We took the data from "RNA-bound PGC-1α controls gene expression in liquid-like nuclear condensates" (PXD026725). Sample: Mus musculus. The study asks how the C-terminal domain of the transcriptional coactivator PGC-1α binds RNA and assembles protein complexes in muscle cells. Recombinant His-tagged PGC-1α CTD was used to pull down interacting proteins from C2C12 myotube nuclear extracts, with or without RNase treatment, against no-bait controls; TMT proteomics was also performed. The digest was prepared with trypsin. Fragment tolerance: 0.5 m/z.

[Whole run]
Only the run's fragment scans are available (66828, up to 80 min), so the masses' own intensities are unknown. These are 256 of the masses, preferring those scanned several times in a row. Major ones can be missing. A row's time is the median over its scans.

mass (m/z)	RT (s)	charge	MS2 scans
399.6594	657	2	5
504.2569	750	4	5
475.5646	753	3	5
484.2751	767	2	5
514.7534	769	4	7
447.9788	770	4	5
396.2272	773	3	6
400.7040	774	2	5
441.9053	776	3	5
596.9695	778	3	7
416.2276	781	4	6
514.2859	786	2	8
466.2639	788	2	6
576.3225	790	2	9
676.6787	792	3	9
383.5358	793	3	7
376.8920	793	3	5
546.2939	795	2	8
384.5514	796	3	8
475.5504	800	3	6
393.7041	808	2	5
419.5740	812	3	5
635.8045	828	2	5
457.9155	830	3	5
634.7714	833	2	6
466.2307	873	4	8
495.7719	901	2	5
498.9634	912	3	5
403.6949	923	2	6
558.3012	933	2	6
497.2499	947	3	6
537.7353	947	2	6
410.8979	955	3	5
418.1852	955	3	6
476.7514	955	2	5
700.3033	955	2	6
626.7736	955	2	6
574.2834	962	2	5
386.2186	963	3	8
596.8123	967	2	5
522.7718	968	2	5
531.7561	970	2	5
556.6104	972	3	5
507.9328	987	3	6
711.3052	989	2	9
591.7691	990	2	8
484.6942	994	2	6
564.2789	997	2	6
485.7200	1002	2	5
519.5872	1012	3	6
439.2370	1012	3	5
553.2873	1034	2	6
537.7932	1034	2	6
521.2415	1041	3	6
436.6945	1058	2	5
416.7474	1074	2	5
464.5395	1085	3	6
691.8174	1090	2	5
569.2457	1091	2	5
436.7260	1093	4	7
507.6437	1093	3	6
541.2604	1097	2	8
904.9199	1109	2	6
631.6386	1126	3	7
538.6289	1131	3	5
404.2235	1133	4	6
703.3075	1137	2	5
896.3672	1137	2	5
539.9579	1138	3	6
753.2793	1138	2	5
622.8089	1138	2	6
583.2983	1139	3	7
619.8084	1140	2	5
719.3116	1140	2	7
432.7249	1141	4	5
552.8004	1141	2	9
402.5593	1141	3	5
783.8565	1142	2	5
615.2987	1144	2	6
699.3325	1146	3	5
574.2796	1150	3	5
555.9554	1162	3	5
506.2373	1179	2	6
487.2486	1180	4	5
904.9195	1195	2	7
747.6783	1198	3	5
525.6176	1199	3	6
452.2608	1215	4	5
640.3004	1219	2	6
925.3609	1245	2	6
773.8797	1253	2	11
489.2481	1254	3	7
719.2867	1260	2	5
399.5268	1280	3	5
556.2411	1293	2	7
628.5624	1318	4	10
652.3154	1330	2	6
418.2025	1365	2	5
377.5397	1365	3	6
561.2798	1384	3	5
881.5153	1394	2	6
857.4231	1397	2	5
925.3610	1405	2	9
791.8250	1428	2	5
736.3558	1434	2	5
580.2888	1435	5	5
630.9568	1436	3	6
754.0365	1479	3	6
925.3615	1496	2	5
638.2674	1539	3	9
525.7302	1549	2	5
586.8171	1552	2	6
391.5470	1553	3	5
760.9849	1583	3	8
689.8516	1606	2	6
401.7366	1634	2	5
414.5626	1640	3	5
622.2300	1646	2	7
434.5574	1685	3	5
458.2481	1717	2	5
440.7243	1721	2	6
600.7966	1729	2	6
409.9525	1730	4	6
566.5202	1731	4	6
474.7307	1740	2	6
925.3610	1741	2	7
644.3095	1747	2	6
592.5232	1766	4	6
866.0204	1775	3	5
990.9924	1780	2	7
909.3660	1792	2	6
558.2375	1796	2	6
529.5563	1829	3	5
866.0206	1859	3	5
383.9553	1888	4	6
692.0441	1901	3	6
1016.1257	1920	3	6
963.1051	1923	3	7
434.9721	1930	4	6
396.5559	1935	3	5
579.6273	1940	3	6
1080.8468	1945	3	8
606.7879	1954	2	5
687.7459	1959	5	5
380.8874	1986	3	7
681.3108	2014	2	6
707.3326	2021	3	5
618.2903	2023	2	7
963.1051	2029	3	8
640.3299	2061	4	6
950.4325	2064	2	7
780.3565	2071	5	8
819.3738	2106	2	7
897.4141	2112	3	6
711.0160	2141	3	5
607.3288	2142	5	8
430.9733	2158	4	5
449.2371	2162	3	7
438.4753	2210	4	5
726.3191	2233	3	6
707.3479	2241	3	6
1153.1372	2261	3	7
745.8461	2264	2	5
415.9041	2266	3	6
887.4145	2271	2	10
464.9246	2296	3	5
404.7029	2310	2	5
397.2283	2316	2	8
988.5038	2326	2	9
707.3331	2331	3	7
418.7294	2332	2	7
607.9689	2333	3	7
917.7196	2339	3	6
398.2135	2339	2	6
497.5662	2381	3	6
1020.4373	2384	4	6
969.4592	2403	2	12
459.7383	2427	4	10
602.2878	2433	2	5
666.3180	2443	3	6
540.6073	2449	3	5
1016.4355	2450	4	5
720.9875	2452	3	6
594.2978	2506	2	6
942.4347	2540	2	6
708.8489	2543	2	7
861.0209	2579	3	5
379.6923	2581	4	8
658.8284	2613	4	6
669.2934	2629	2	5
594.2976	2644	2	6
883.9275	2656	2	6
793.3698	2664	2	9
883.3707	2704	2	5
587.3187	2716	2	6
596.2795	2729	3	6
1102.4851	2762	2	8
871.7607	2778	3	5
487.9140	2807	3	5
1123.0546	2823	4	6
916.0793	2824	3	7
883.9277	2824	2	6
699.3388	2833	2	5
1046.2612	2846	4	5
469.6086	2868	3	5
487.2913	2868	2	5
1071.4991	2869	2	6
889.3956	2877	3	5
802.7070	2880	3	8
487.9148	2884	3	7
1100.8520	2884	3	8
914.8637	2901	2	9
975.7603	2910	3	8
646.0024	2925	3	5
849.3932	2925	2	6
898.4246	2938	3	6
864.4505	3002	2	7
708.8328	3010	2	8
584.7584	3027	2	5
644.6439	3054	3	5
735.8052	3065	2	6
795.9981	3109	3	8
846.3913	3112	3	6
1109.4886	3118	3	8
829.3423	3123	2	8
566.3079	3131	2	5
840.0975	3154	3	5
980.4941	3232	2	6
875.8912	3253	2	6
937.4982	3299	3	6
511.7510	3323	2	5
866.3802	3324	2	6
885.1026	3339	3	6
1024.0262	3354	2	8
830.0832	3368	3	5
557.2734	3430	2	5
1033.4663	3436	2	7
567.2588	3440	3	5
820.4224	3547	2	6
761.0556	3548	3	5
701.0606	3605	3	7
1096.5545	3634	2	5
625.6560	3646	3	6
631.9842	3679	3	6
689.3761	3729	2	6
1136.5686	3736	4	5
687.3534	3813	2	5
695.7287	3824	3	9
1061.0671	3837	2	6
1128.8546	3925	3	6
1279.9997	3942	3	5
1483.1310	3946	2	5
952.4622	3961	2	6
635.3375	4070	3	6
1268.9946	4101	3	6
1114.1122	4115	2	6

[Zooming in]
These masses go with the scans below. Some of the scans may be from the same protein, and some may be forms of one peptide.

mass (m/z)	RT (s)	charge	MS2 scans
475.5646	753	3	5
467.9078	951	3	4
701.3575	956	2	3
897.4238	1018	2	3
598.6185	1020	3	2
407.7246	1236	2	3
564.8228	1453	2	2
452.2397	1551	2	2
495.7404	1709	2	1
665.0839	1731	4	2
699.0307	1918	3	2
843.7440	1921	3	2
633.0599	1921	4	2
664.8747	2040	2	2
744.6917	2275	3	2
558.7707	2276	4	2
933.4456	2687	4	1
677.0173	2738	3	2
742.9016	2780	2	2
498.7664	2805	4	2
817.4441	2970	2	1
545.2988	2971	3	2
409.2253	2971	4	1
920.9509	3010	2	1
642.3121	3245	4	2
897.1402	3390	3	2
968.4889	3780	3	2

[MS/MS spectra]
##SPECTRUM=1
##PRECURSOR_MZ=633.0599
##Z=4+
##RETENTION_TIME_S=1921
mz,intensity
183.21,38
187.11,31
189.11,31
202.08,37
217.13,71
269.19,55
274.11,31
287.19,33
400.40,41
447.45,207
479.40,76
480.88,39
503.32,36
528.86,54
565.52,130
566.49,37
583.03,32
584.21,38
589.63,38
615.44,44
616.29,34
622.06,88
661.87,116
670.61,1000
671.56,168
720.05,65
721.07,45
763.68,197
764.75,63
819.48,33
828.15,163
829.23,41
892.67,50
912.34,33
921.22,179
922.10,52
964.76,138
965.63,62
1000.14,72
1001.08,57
Matched peaks: 400.40 = y3 +KPR; 479.40 = y8(2+); 565.52 = y10(2+) +GD; 622.06 = y11(2+) +L; 670.61 = y12(2+) +P; 447.45 = y12(3+); 720.05 = y13(2+) +V; 763.68 = y14(2+) +S; 828.15 = y15(2+) +E; 892.67 = y16(2+) +E; 921.22 = y17(2+) +G; 964.76 = y18(2+) +S; 1000.14 = y19(2+) +A; 202.08 = b3 +GGS; 584.21 = b7-18
ID: GGSISEASGEESVPLGDRGSQEKPR, almost certain, 99%

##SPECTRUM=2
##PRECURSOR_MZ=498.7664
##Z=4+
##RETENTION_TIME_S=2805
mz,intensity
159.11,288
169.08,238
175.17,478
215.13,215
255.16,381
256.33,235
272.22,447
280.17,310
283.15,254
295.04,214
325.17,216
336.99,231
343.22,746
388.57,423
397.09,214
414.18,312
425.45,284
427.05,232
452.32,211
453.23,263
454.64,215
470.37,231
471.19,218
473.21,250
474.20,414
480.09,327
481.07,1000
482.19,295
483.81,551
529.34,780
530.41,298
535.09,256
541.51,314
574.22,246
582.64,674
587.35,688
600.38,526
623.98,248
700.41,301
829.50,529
Matched peaks: 175.17 = y1 +R; 272.22 = y2 +P; 343.22 = y3 +A; 529.34 = y4 +W; 600.38 = y5 +A; 582.64 = y10(2+); 388.57 = y10(3+); 474.20 = b4; 587.35 = b5 +L; 700.41 = b6 +L; 829.50 = b7 +E; 483.81 = b8(2+) +H; 325.17 = y3-18; 623.98 = b11-18(2+); 159.11 = W immonium; 530.41 = y4 13C
ID: DSRDLLEHGKLQAWAPR, almost certain, 99%

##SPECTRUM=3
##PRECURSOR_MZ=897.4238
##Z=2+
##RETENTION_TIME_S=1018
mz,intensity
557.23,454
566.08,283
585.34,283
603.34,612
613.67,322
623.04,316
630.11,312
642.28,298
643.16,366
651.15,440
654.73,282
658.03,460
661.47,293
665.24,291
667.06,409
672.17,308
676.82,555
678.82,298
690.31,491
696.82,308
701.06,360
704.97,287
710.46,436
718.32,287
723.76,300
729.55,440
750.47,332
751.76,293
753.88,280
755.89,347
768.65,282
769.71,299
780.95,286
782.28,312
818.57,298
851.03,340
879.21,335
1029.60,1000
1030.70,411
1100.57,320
Matched peaks: 603.34 = y7; 690.31 = y8 +S; 818.57 = y9 +K; 1029.60 = y11 +PN; 1100.57 = y12 +A; 566.08 = b7; 585.34 = y7-18; 1030.70 = y11 13C
ID: GGYGGSSQAPNKSTGSGPGK, highly likely, 90%

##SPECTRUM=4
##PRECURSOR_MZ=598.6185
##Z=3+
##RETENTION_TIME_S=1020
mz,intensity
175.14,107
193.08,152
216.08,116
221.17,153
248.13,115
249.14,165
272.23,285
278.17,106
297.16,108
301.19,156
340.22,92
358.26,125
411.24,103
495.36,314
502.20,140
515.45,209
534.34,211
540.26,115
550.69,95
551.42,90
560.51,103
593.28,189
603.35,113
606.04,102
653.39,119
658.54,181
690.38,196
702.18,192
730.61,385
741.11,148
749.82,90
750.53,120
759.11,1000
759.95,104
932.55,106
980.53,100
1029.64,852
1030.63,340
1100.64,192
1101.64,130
Same neutral mass as scan 3, at another charge and at about the same time. Shared peaks include that scan's y7, y8, y11 and y12.
Matched peaks: 301.19 = y3 +PGK; 358.26 = y4 +G; 502.20 = y6 +GS; 603.35 = y7 +T; 690.38 = y8 +S; 932.55 = y10 +NK; 1029.64 = y11 +P; 515.45 = y11(2+); 1100.64 = y12 +A; 550.69 = y12(2+); 658.54 = y14(2+) +SQ; 702.18 = y15(2+) +S; 730.61 = y16(2+) +G; 759.11 = y17(2+) +G; 278.17 = b3 +GGY; 340.22 = y4-18; 606.04 = y13-18(2+); 1030.63 = y11 13C; 1101.64 = y12 13C
ID: GGYGGSSQAPNKSTGSGPGK, almost certain, 99%

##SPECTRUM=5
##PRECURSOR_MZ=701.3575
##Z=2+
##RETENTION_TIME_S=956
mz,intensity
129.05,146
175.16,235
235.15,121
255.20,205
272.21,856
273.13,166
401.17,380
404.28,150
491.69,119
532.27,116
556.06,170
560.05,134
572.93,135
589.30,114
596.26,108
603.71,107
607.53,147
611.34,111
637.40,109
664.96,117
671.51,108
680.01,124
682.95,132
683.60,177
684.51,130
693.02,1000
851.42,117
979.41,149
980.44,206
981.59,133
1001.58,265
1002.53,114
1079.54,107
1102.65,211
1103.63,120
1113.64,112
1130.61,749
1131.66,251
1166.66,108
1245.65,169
Matched peaks: 175.16 = y1 +R; 272.21 = y2 +P; 1245.65 = y11; 1130.61 = b10; 255.20 = y2-17; 1113.64 = b10-17; 129.05 = a1; 401.17 = b3 or y3; 1001.58 = y9 or b9; 1131.66 = b10 13C
ID: REDKSQVTGEPR, highly likely, 90%

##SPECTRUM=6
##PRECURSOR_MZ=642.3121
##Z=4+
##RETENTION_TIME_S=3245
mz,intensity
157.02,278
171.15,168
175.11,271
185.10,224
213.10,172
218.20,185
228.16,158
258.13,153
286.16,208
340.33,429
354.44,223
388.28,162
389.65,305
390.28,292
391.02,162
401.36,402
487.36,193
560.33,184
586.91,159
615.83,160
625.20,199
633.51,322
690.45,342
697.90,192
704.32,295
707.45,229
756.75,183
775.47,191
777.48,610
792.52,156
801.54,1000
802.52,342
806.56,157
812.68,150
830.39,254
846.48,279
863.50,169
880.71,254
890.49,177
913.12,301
Matched peaks: 218.20 = y2 +AK; 704.32 = y6; 775.47 = y7 +A; 388.28 = y7(2+); 846.48 = y8 +A; 633.51 = y11(2+) +YQK; 697.90 = y12(2+) +E; 863.50 = y15(2+) +TTE; 913.12 = y16(2+) +V; 175.11 = b2 +SS; 586.91 = b10(2+); 157.02 = b2-18; 286.16 = b3-18
ID: SSEFYKVTTEEYQKAAEEVEAK, almost certain, 99%

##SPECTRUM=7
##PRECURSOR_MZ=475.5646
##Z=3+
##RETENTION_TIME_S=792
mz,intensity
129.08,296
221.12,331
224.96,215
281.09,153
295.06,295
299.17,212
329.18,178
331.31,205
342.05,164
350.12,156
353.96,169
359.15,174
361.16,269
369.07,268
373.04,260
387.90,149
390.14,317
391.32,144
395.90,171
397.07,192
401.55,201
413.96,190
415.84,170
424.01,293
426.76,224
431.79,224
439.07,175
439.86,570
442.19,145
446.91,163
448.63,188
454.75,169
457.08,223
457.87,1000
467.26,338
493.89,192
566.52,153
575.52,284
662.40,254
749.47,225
Matched peaks: 390.14 = y3 +SQR; 662.40 = y6 +GSK; 749.47 = y7 +S; 424.01 = y8(2+) +P; 467.26 = y9(2+) +S; 575.52 = y11(2+) +ES; 426.76 = y12(3+) +K
ID: M(ox)KESSPSGSKSQR, almost certain, 99%

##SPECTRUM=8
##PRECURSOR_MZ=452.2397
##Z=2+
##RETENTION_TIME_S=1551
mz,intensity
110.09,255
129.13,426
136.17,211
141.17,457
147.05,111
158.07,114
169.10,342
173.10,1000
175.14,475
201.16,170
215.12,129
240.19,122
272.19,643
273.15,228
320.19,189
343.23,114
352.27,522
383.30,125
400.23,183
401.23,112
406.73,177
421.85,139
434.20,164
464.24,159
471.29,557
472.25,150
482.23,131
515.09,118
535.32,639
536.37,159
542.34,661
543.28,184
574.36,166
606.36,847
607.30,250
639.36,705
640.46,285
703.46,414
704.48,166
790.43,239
Matched peaks: 175.14 = y1 +R; 464.24 = y4 +AM(ox)A; 535.32 = y5 +A; 606.36 = y6 +A; 703.46 = y7 +P; 352.27 = y7(2+); 201.16 = b2 +SL; 158.07 = y1-17; 173.10 = a2; 536.37 = y5 13C; 607.30 = y6 13C; 704.48 = y7 13C
ID: SLPAAAM(ox)AR, highly likely, 90%

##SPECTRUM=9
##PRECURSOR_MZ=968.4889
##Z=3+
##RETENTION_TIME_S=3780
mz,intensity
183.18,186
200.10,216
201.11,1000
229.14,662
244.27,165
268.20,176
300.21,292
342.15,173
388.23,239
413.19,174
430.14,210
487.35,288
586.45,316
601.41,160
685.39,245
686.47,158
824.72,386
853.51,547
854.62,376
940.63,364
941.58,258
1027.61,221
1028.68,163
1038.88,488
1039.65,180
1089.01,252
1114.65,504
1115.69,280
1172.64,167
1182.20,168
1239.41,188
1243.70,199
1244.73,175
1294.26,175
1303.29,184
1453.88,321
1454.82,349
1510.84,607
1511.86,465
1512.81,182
Matched peaks: 388.23 = y4; 487.35 = y5 +V; 244.27 = y5(2+); 586.45 = y6 +V; 685.39 = y7 +V; 853.51 = y9 +PA; 940.63 = y10 +S; 1027.61 = y11 +S; 1114.65 = y12 +S; 1243.70 = y13 +E; 1453.88 = y15 +PL; 1510.84 = y16 +G; 824.72 = y17(2+) +H; 1038.88 = y20(2+) +WLE; 229.14 = b2 +DL; 300.21 = b3 +A; 1294.26 = b25(2+); 201.11 = a2; 854.62 = y9 13C; 941.58 = y10 13C; 1028.68 = y11 13C; 1115.69 = y12 13C; 1244.73 = y13 13C; 1454.82 = y15 13C; 1511.86 = y16 13C
ID: DLAQDDAVWLEHGPLESSSPAVVVAAAR, almost certain, 99%

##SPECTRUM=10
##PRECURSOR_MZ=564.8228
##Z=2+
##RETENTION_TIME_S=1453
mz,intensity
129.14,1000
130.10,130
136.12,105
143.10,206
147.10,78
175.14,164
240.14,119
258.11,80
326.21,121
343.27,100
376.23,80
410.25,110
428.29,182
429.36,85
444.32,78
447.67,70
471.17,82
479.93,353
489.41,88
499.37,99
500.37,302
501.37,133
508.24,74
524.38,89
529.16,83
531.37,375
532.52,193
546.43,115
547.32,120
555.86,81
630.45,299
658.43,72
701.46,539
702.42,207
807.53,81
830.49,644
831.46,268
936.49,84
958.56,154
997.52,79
Matched peaks: 175.14 = y1 +R; 343.27 = y3 +PA; 444.32 = y4 +T; 531.37 = y5 +S; 630.45 = y6 +V; 701.46 = y7 +A; 830.49 = y8 +E; 958.56 = y9 +K; 479.93 = y9(2+); 428.29 = b4; 499.37 = b5 +A; 326.21 = y3-17; 410.25 = b4-18; 936.49 = b10-18; 143.10 = a2; 555.86 = precursor-18(2+); 702.42 = y7 13C; 831.46 = y8 13C
ID: GIKEAVSTPAR, almost certain, 99%

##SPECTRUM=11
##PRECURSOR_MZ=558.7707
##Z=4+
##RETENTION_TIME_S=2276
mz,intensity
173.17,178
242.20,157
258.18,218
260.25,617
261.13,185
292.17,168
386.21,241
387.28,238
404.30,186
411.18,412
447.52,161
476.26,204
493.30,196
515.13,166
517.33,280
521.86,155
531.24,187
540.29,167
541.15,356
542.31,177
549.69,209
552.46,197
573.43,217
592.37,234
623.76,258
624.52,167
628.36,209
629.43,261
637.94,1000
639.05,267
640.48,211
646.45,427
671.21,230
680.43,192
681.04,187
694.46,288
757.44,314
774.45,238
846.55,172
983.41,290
Matched peaks: 404.30 = y3 +QEK; 517.33 = y4 +I; 646.45 = y5 +E; 774.45 = y6 +Q; 292.17 = b2 +YK; 476.26 = b4 +AL; 493.30 = b8(2+); 573.43 = b9(2+) +C(cam); 637.94 = b10(2+) +E; 694.46 = b11(2+) +I; 258.18 = y2-18; 386.21 = y3-18; 628.36 = y5-18; 757.44 = y6-17
ID: YKALEQHDC(cam)EIAQEIQEK, almost certain, 99%

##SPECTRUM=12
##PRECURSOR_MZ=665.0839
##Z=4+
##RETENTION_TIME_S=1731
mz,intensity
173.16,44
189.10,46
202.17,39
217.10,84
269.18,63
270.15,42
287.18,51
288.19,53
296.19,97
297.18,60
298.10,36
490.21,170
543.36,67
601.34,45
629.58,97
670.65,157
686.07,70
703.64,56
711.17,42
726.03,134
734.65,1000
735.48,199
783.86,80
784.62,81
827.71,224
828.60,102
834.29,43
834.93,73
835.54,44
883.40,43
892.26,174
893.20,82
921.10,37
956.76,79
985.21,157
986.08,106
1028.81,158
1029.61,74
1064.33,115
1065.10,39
Against scan 1, this peptide measures about 128.10 Da heavier. The peaks in common include scan 1's b3. Shifted by that mass, divided by the ion's charge: scan 1's y8(2+) to 543.36 (y9(2+) here), y10(2+) to 629.58 (y11(2+) here), y12(2+) to 734.65 (y13(2+) here), y12(3+) to 490.21 (y13(3+) here), y13(2+) to 783.86 (y14(2+) here).
Matched peaks: 543.36 = y9(2+); 629.58 = y11(2+) +GD; 734.65 = y13(2+) +PL; 490.21 = y13(3+); 783.86 = y14(2+) +V; 827.71 = y15(2+) +S; 892.26 = y16(2+) +E; 956.76 = y17(2+) +E; 985.21 = y18(2+) +G; 1028.81 = y19(2+) +S; 1064.33 = y20(2+) +A; 202.17 = b3 +GGS; 287.18 = a4
ID: GGSISEASGEESVPLGDRGSQEKPRK, almost certain, 99%

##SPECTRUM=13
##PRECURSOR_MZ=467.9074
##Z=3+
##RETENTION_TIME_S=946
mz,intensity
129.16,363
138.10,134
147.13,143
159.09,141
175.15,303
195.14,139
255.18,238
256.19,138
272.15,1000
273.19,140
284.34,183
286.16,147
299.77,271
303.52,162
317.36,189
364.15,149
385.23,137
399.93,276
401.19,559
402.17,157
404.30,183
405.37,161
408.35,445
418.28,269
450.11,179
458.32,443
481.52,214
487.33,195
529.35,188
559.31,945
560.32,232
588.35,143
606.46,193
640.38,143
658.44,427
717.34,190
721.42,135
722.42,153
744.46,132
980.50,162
Matched peaks: 175.15 = y1 +R; 272.15 = y2 +P; 458.32 = y4 +GE; 559.31 = y5 +T; 658.44 = y6 +V; 286.16 = b2 +RE; 529.35 = b4 +DK; 744.46 = b6 +SQ; 255.18 = y2-17; 640.38 = y6-18; 129.16 = a1; 588.35 = a5; 401.19 = b3 or y3; 560.32 = y5 13C
ID: REDKSQVTGEPR, almost certain, 99%

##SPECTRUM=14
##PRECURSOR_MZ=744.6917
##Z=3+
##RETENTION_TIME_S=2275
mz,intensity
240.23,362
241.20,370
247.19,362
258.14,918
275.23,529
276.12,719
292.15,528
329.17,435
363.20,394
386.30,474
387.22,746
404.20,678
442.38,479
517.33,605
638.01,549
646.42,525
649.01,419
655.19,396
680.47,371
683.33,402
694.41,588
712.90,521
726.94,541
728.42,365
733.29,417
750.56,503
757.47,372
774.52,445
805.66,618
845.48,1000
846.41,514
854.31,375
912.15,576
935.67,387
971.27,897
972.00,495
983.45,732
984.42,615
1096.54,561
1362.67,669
The same neutral mass as scan 11, in a different charge state and at about the same time. Shared peaks include that scan's b2, b10(2+), b11(2+), y3, y4, y5 and y6.
Matched peaks: 276.12 = y2 +EK; 404.20 = y3 +Q; 517.33 = y4 +I; 646.42 = y5 +E; 774.52 = y6 +Q; 845.48 = y7 +A; 1362.67 = y11; 750.56 = y12(2+) +H; 935.67 = y15(2+) +LEQ; 971.27 = y16(2+) +A; 292.15 = b2 +YK; 363.20 = b3 +A; 733.29 = b6 +LEQ; 638.01 = b10(2+); 694.41 = b11(2+) +I; 846.41 = y7 13C
ID: YKALEQHDC(cam)EIAQEIQEK, almost certain, 99%

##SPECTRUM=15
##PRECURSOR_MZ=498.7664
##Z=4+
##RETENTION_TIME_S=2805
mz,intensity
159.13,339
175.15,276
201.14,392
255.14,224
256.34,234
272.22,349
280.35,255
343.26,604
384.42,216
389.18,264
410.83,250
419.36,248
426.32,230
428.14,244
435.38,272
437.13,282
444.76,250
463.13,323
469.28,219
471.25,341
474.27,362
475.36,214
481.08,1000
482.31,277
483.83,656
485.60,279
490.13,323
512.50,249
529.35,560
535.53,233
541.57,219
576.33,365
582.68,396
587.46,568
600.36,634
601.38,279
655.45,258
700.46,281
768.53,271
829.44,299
Same precursor as scan 2 and at about the same time. Shared peaks include that scan's b7, b8(2+), y1, y2, y3, y4, y5 and y10(2+).
Matched peaks: 175.15 = y1 +R; 272.22 = y2 +P; 343.26 = y3 +A; 529.35 = y4 +W; 600.36 = y5 +A; 485.60 = y8(2+) +KLQ; 582.68 = y10(2+) +HG; 474.27 = b4; 587.46 = b5 +L; 700.46 = b6 +L; 829.44 = b7 +E; 483.83 = b8(2+) +H; 512.50 = b9(2+) +G; 576.33 = b10(2+) +K; 159.13 = W immonium; 601.38 = y5 13C
ID: DSRDLLEHGKLQAWAPR, almost certain, 99%

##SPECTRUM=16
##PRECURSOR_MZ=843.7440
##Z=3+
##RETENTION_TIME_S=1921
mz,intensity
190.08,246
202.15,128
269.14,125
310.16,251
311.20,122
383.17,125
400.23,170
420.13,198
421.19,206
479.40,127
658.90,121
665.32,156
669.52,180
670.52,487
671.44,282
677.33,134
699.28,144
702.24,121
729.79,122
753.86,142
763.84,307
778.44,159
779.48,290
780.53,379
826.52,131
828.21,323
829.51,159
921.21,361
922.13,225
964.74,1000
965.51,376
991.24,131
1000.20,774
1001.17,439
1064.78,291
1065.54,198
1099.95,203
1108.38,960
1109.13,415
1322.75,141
Same neutral mass as scan 1, in a different charge state and at about the same time. The peaks in common include scan 1's y3, y8(2+), y12(2+), y14(2+), y15(2+), y17(2+), y18(2+) and y19(2+).
Matched peaks: 400.23 = y3 +KPR; 479.40 = y8(2+); 670.52 = y12(2+); 763.84 = y14(2+) +SV; 828.21 = y15(2+) +E; 921.21 = y17(2+) +GE; 964.74 = y18(2+) +S; 1000.20 = y19(2+) +A; 1064.78 = y20(2+) +E; 1108.38 = y21(2+) +S; 202.15 = b3 +GGS; 729.79 = b16(2+); 383.17 = y3-17; 1322.75 = y12-17
ID: GGSISEASGEESVPLGDRGSQEKPR, almost certain, 99%

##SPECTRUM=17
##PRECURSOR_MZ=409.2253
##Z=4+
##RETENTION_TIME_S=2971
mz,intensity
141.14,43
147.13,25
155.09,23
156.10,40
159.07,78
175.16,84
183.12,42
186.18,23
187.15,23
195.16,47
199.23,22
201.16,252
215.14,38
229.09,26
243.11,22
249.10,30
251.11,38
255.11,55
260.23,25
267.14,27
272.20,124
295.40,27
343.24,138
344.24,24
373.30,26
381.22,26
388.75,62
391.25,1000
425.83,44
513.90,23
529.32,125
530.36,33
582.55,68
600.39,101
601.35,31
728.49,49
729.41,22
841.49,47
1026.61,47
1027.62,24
Against scan 2, this peptide measures about 358.16 Da lighter. Shared peaks include that scan's y1, y2, y3, y4, y5 and y10(2+). Moved by the same mass: that scan's b5 to 229.09 (b2 here).
Matched peaks: 175.16 = y1 +R; 272.20 = y2 +P; 343.24 = y3 +A; 529.32 = y4 +W; 600.39 = y5 +A; 728.49 = y6 +Q; 841.49 = y7 +L; 1026.61 = y9 +GK; 513.90 = y9(2+); 582.55 = y10(2+) +H; 229.09 = b2 +DL; 201.16 = a2; 159.07 = W immonium; 530.36 = y4 13C; 601.35 = y5 13C; 729.41 = y6 13C; 1027.62 = y9 13C
ID: DLLEHGKLQAWAPR, almost certain, 99%

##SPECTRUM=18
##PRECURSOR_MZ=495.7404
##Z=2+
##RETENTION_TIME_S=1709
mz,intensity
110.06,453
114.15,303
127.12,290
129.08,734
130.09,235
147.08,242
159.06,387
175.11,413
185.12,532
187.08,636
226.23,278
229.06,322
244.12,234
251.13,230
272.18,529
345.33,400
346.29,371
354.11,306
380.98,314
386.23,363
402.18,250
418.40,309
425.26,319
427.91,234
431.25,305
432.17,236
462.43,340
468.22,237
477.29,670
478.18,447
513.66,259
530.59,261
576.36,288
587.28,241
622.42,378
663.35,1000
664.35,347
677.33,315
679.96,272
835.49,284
Matched peaks: 147.08 = y1 +K; 477.29 = y4 +DQS; 576.36 = y5 +V; 663.35 = y6 +S; 114.15 = b1 +(ac)-A; 229.06 = b2 +D; 129.08 = y1-18; 664.35 = y6 13C
ID: (ac)-ADVSVDQSK, almost certain, 99%

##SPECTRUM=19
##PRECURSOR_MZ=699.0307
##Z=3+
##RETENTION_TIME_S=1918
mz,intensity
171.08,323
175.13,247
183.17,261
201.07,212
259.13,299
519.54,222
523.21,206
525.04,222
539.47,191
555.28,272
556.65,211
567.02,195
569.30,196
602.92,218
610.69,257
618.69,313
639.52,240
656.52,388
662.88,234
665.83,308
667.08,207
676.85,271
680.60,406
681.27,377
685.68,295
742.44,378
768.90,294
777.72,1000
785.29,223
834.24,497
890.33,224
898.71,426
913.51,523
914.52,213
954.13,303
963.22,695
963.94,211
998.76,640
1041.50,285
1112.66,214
Matched peaks: 175.13 = y1 +R; 569.30 = y4 +EHQ; 785.29 = y6 +ES; 913.51 = y7 +K; 1041.50 = y8 +K; 1112.66 = y9 +A; 685.68 = y11(2+) +EQ; 777.72 = y13(2+) +AL; 834.24 = y14(2+) +L; 898.71 = y15(2+) +E; 963.22 = y16(2+) +E; 998.76 = y17(2+) +A; 171.08 = b2 +VA; 556.65 = y14(3+) or y9(2+); 914.52 = y7 13C
ID: VAEELALEQAKKESEHQR, almost certain, 99%

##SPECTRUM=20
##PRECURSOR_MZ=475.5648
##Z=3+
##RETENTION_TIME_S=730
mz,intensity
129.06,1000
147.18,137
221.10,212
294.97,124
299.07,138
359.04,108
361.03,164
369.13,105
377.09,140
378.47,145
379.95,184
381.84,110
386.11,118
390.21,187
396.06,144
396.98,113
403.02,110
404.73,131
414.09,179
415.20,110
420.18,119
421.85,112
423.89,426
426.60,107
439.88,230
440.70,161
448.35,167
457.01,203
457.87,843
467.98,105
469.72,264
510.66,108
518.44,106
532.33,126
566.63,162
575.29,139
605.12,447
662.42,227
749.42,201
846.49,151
Same precursor as scan 7. Recurring here: scan 7's y3, y6, y7, y8(2+) and y11(2+).
Matched peaks: 390.21 = y3 +SQR; 662.42 = y6 +GSK; 749.42 = y7 +S; 846.49 = y8 +P; 423.89 = y8(2+); 510.66 = y10(2+) +SS; 575.29 = y11(2+) +E; 518.44 = b10(2+) or y4; 469.72 = precursor-18(3+)
ID: M(ox)KESSPSGSKSQR, almost certain, 99%

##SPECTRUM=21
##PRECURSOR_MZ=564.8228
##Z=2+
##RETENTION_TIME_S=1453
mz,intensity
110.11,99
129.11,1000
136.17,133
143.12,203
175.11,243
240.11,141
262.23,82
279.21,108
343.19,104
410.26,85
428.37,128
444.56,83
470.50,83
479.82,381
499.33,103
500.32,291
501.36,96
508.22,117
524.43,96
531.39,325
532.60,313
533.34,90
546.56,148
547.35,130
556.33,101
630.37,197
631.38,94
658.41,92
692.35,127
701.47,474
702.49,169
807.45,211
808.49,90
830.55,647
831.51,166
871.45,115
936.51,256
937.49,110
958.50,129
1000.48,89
Same precursor as scan 10 and at about the same time. Recurring here: scan 10's y1, y3, y5, y6, y7, y8, y9 and y9(2+).
Matched peaks: 175.11 = y1 +R; 343.19 = y3 +PA; 531.39 = y5 +ST; 630.37 = y6 +V; 701.47 = y7 +A; 830.55 = y8 +E; 958.50 = y9 +K; 479.82 = y9(2+); 428.37 = b4; 499.33 = b5 +A; 410.26 = b4-18; 936.51 = b10-18; 143.12 = a2; 631.38 = y6 13C; 702.49 = y7 13C; 831.51 = y8 13C; 937.49 = b10-18 13C
ID: GIKEAVSTPAR, almost certain, 99%

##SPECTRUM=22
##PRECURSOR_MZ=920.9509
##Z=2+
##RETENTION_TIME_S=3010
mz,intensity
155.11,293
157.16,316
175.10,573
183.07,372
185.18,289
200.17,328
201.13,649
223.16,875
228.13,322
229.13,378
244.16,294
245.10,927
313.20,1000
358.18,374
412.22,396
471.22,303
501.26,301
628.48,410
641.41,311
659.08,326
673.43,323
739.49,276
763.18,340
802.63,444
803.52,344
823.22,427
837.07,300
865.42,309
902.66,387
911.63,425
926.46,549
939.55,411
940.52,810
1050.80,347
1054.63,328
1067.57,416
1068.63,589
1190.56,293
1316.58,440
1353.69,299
Matched peaks: 926.46 = y8; 1054.63 = y9 +K; 1316.58 = y11 +FD; 659.08 = y11(2+); 185.18 = b2 +LA; 313.20 = b3 +Q; 412.22 = b4 +V; 200.17 = y2-18; 157.16 = a2; 911.63 = precursor-18(2+)
ID: LAQVIFDKN(deam)DSDFEAK, more likely than not, 65%

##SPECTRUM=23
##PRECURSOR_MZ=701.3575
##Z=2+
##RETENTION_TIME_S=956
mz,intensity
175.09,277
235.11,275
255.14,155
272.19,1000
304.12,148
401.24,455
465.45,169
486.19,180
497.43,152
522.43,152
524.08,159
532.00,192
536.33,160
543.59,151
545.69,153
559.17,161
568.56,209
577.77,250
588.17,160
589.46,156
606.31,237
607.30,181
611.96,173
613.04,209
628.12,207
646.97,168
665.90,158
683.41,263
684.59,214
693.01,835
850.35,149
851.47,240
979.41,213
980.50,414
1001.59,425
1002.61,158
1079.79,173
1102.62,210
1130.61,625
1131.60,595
The same precursor as scan 5 and at about the same time. Shared peaks include that scan's b10, y1 and y2.
Matched peaks: 175.09 = y1 +R; 272.19 = y2 +P; 1001.59 = y9; 1130.61 = b10; 255.14 = y2-17; 1102.62 = a10; 401.24 = y3 or b3; 559.17 = y10(2+) or y5; 1002.61 = y9 13C
ID: REDKSQVTGEPR, highly likely, 90%

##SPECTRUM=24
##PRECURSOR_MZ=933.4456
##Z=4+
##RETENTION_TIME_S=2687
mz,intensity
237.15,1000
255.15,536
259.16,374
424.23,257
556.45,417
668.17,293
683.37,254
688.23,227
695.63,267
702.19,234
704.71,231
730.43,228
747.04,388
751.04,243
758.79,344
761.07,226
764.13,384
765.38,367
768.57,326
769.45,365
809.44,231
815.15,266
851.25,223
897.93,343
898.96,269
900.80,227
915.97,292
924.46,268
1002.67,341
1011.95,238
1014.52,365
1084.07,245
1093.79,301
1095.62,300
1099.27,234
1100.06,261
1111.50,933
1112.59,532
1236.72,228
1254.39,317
Matched peaks: 424.23 = y3 +YNK; 768.57 = y7; 1014.52 = y9 +DM; 1111.50 = y10 +P; 556.45 = y10(2+); 764.13 = y15(2+); 695.63 = y21(3+); 747.04 = y23(3+) +PG; 1254.39 = b29(2+); 900.80 = y18(2+) or b31-18(3+); 1112.59 = y10 13C
ID: GGYGGSSQAPNKSTGSGPGKGVSVSSGTGLPDMTGSVYNK, highly likely, 90%

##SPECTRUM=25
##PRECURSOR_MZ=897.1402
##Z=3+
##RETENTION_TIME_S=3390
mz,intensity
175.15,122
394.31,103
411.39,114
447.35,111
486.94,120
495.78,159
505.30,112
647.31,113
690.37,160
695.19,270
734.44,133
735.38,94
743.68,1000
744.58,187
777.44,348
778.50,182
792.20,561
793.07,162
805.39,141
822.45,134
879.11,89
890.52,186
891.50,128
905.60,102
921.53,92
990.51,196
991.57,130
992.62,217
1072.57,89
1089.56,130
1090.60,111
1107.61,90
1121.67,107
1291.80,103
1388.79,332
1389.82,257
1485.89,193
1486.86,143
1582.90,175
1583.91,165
Matched peaks: 175.15 = y1 +R; 905.60 = y8; 992.62 = y9 +S; 1121.67 = y10 +E; 1291.80 = y12 +GL; 1388.79 = y13 +P; 695.19 = y13(2+); 1485.89 = y14 +P; 743.68 = y14(2+); 1582.90 = y15 +P; 792.20 = y15(2+); 647.31 = y19(3+); 394.31 = b3 +QQH; 822.45 = b7; 921.53 = b8 +V; 1107.61 = b10 +SV; 805.39 = b7-17; 990.51 = b9-18; 1089.56 = b10-18; 734.44 = y14-18(2+) or b6-17; 991.57 = b9-18 13C; 1389.82 = y13 13C; 1486.86 = y14 13C; 1583.91 = y15 13C
ID: QQHQTQAVSVPPPGLESFSSLAKPR, highly likely, 90%

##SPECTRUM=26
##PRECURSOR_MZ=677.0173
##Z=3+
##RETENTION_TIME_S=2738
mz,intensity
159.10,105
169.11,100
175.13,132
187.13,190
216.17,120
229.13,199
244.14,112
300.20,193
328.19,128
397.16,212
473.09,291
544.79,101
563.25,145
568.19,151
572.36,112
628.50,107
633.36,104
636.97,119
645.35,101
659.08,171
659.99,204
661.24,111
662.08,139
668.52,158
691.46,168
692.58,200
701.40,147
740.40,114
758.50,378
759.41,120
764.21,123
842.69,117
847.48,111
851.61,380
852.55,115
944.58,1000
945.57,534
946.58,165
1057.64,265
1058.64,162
Matched peaks: 175.13 = y1 +R; 563.25 = y4 +EVC(cam); 691.46 = y5 +K; 847.48 = y7 +GV; 944.58 = y8 +P; 473.09 = y8(2+); 1057.64 = y9 +L; 636.97 = y11(2+) +SK; 758.50 = y13(2+) +DQ; 851.61 = y15(2+) +SV; 568.19 = y15(3+); 229.13 = b2 +(ac)-AD; 328.19 = b3 +V; 842.69 = y15-18(2+); 397.16 = b4-18; 740.40 = b7-17; 300.20 = a3; 945.57 = y8 13C; 1058.64 = y9 13C
ID: (ac)-ADVSVDQSKLPGVKEVC(cam)R, almost certain, 99%

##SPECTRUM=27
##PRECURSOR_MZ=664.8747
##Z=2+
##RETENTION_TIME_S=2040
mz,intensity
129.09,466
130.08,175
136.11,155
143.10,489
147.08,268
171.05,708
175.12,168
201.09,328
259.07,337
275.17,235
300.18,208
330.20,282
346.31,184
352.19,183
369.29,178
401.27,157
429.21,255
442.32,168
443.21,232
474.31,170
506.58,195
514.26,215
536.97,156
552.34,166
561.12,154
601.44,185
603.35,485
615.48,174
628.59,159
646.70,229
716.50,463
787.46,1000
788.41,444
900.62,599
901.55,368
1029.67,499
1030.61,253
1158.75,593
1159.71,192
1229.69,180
Relative to scan 19, this peptide measures about 766.34 Da lighter. Shared peaks include that scan's b2. Moved by the same mass, divided by the ion's charge: that scan's y7 to 147.08 (y1 here), y8 to 275.17 (y2 here), y9 to 346.31 (y3 here), y17(2+) to 615.48 (y11(2+) here).
Matched peaks: 147.08 = y1 +K; 275.17 = y2 +K; 346.31 = y3 +A; 474.31 = y4 +Q; 603.35 = y5 +E; 716.50 = y6 +L; 787.46 = y7 +A; 900.62 = y8 +L; 1029.67 = y9 +E; 1158.75 = y10 +E; 1229.69 = y11 +A; 615.48 = y11(2+); 171.05 = b2 +VA; 300.18 = b3 +E; 429.21 = b4 +E; 129.09 = y1-18; 143.10 = a2; 401.27 = a4; 514.26 = a5; 788.41 = y7 13C; 901.55 = y8 13C; 1030.61 = y9 13C; 1159.71 = y10 13C
ID: VAEELALEQAKK, almost certain, 99%

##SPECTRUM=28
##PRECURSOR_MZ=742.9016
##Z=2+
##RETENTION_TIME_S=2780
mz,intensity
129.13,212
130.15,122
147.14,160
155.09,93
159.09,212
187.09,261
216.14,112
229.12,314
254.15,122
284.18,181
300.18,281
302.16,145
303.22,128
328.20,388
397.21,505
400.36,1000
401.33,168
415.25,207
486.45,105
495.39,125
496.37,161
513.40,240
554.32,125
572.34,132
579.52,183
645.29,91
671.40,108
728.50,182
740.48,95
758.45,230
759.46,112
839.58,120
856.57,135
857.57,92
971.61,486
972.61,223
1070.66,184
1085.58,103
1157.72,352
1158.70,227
Compared with scan 18, the neutral mass is about 494.32 Da heavier. Shared peaks include that scan's b2 and y1. Shifted by that mass: scan 18's y4 to 971.61 (y9 here), y5 to 1070.66 (y10 here), y6 to 1157.72 (y11 here).
Matched peaks: 147.14 = y1 +K; 303.22 = y3 +GV; 400.36 = y4 +P; 513.40 = y5 +L; 728.50 = y7 +SK; 856.57 = y8 +Q; 971.61 = y9 +D; 1070.66 = y10 +V; 1157.72 = y11 +S; 579.52 = y11(2+); 229.12 = b2 +(ac)-AD; 328.20 = b3 +V; 415.25 = b4 +S; 1085.58 = b10; 129.13 = y1-18; 495.39 = y5-18; 839.58 = y8-17; 397.21 = b4-18; 300.18 = a3; 486.45 = y9(2+) or a5; 496.37 = y5-17 or b5-18; 401.33 = y4 13C; 857.57 = y8 13C; 972.61 = y9 13C; 1158.70 = y11 13C
ID: (ac)-ADVSVDQSKLPGVK, almost certain, 99%

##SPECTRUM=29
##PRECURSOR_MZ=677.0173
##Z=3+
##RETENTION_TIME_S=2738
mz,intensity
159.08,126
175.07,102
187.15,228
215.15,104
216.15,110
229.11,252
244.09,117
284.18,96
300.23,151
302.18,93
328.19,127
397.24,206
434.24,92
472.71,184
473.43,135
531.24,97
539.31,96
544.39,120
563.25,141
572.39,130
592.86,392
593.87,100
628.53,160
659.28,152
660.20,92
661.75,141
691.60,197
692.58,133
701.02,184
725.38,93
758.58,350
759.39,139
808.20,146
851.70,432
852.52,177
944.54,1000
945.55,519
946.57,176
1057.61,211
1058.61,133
Same precursor as scan 26 and at about the same time. The peaks in common include scan 26's b2, b3, y1, y4, y8, y9, y13(2+) and y15(2+).
Matched peaks: 175.07 = y1 +R; 434.24 = y3 +VC(cam); 563.25 = y4 +E; 944.54 = y8; 1057.61 = y9 +L; 592.86 = y10(2+) +K; 701.02 = y12(2+) +QS; 758.58 = y13(2+) +D; 808.20 = y14(2+) +V; 539.31 = y14(3+); 851.70 = y15(2+) +S; 229.11 = b2 +(ac)-AD; 328.19 = b3 +V; 397.24 = b4-18; 300.23 = a3; 725.38 = b14-17(2+) or b14-18(2+); 945.55 = y8 13C; 1058.61 = y9 13C
ID: (ac)-ADVSVDQSKLPGVKEVC(cam)R, almost certain, 99%

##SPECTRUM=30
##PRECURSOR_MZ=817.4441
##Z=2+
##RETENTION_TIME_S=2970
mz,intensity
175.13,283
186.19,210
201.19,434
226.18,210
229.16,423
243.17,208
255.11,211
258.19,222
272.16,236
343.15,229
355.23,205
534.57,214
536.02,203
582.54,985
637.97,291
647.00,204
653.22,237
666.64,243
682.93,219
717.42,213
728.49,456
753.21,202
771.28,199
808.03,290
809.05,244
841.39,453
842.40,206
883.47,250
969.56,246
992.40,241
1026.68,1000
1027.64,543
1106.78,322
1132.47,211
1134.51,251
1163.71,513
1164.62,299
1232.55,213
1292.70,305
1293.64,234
Same neutral mass as scan 17, at another charge and at about the same time. Recurring here: scan 17's b2, y1, y2, y3, y6, y7, y9 and y10(2+).
Matched peaks: 175.13 = y1 +R; 272.16 = y2 +P; 343.15 = y3 +A; 728.49 = y6 +QAW; 841.39 = y7 +L; 969.56 = y8 +K; 1026.68 = y9 +G; 1163.71 = y10 +H; 582.54 = y10(2+); 1292.70 = y11 +E; 647.00 = y11(2+); 229.16 = b2 +DL; 255.11 = y2-17; 201.19 = a2; 842.40 = y7 13C; 1027.64 = y9 13C; 1164.62 = y10 13C; 1293.64 = y11 13C
ID: DLLEHGKLQAWAPR, almost certain, 99%

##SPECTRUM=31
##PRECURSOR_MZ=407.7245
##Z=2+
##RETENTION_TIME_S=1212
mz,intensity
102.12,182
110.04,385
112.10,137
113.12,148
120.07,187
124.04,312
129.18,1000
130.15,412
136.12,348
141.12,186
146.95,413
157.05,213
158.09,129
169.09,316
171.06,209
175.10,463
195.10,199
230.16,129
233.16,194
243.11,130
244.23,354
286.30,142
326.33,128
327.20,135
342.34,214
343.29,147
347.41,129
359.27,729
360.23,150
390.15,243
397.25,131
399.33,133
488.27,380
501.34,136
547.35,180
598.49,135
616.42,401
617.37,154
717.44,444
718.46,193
Matched peaks: none
ID: no peptide assigned

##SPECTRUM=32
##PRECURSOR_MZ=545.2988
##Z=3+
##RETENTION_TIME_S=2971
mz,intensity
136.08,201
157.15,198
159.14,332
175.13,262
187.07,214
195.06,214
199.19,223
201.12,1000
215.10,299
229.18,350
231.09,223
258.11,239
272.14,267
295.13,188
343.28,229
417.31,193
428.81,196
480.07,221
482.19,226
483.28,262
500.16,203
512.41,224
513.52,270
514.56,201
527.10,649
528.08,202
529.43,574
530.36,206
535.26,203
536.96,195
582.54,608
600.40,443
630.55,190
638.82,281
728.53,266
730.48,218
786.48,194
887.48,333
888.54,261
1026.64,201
The same neutral mass as scan 30, at another charge and at about the same time. The peaks in common include that scan's b2, y1, y2, y3, y6, y9 and y10(2+).
Matched peaks: 175.13 = y1 +R; 272.14 = y2 +P; 343.28 = y3 +A; 529.43 = y4 +W; 600.40 = y5 +A; 728.53 = y6 +Q; 1026.64 = y9 +GKL; 582.54 = y10(2+) +H; 229.18 = b2 +DL; 730.48 = b13(2+); 157.15 = y1-18; 512.41 = y4-17; 201.12 = a2; 159.14 = W immonium; 530.36 = y4 13C
ID: DLLEHGKLQAWAPR, almost certain, 99%

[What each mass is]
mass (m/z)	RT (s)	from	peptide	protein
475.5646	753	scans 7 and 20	M(ox)KESSPSGSKSQR	Chchd3
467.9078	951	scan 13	REDKSQVTGEPR	Jsrp1
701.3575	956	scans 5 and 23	REDKSQVTGEPR	Jsrp1
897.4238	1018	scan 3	GGYGGSSQAPNKSTGSGPGK	Ubap2
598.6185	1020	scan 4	GGYGGSSQAPNKSTGSGPGK	Ubap2
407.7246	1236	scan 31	unknown	-
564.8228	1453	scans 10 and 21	GIKEAVSTPAR	Ccdc50
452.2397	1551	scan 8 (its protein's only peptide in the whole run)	SLPAAAM(ox)AR	Sf1 (or a close relative) (rests on one peptide)
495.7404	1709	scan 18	(ac)-ADVSVDQSK	Ccdc50
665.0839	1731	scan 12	GGSISEASGEESVPLGDRGSQEKPRK	Jsrp1
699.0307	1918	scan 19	VAEELALEQAKKESEHQR	Chchd3
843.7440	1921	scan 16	GGSISEASGEESVPLGDRGSQEKPR	Jsrp1
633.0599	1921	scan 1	GGSISEASGEESVPLGDRGSQEKPR	Jsrp1
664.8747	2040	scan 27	VAEELALEQAKK	Chchd3
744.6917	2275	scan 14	YKALEQHDC(cam)EIAQEIQEK	Ccdc50
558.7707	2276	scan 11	YKALEQHDC(cam)EIAQEIQEK	Ccdc50
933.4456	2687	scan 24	GGYGGSSQAPNKSTGSGPGKGVSVSSGTGLPDMTGSVYNK	Ubap2
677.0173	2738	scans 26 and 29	(ac)-ADVSVDQSKLPGVKEVC(cam)R	Ccdc50
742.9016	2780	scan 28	(ac)-ADVSVDQSKLPGVK	Ccdc50
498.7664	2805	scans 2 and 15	DSRDLLEHGKLQAWAPR	Jsrp1
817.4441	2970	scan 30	DLLEHGKLQAWAPR	Jsrp1
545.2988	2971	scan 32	DLLEHGKLQAWAPR	Jsrp1
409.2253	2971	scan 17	DLLEHGKLQAWAPR	Jsrp1
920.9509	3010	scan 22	LAQVIFDKN(deam)DSDFEAK (uncertain)	Ubap2, if the peptide is right
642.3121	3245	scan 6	SSEFYKVTTEEYQKAAEEVEAK	Chchd3
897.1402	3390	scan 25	QQHQTQAVSVPPPGLESFSSLAKPR	Ubap2
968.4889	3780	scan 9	DLAQDDAVWLEHGPLESSSPAVVVAAAR	Mpg

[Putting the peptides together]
- Scans 1, 2, 5, 12, 13, 15, 16, 17, 23, 30 and 32: 5 peptides of Junctional sarcoplasmic reticulum protein 1 (Jsrp1, Q3MI48). These scans cover residues 221-246, 267-278 and 298-314 of its 332 residues.
- Scans 3, 4, 24 and 25: 3 peptides of Ubiquitin-associated protein 2 (Ubap2, Q91VX2). These scans cover residues 443-467 and 996-1035 of its 1132 residues. Scan 22 may belong here too.
- Scans 6, 7, 19, 20 and 27: 4 peptides of MICOS complex subunit Mic19 (Chchd3, Q9CRB9). These scans cover residues 36-48, 66-83 and 152-173 of its 227 residues.
- Scans 10, 11, 14, 18, 21, 26, 28 and 29: 5 peptides of Coiled-coil domain-containing protein 50 (Ccdc50, Q810U5). These scans cover residues 2-19, 77-94 and 155-165 of its 305 residues.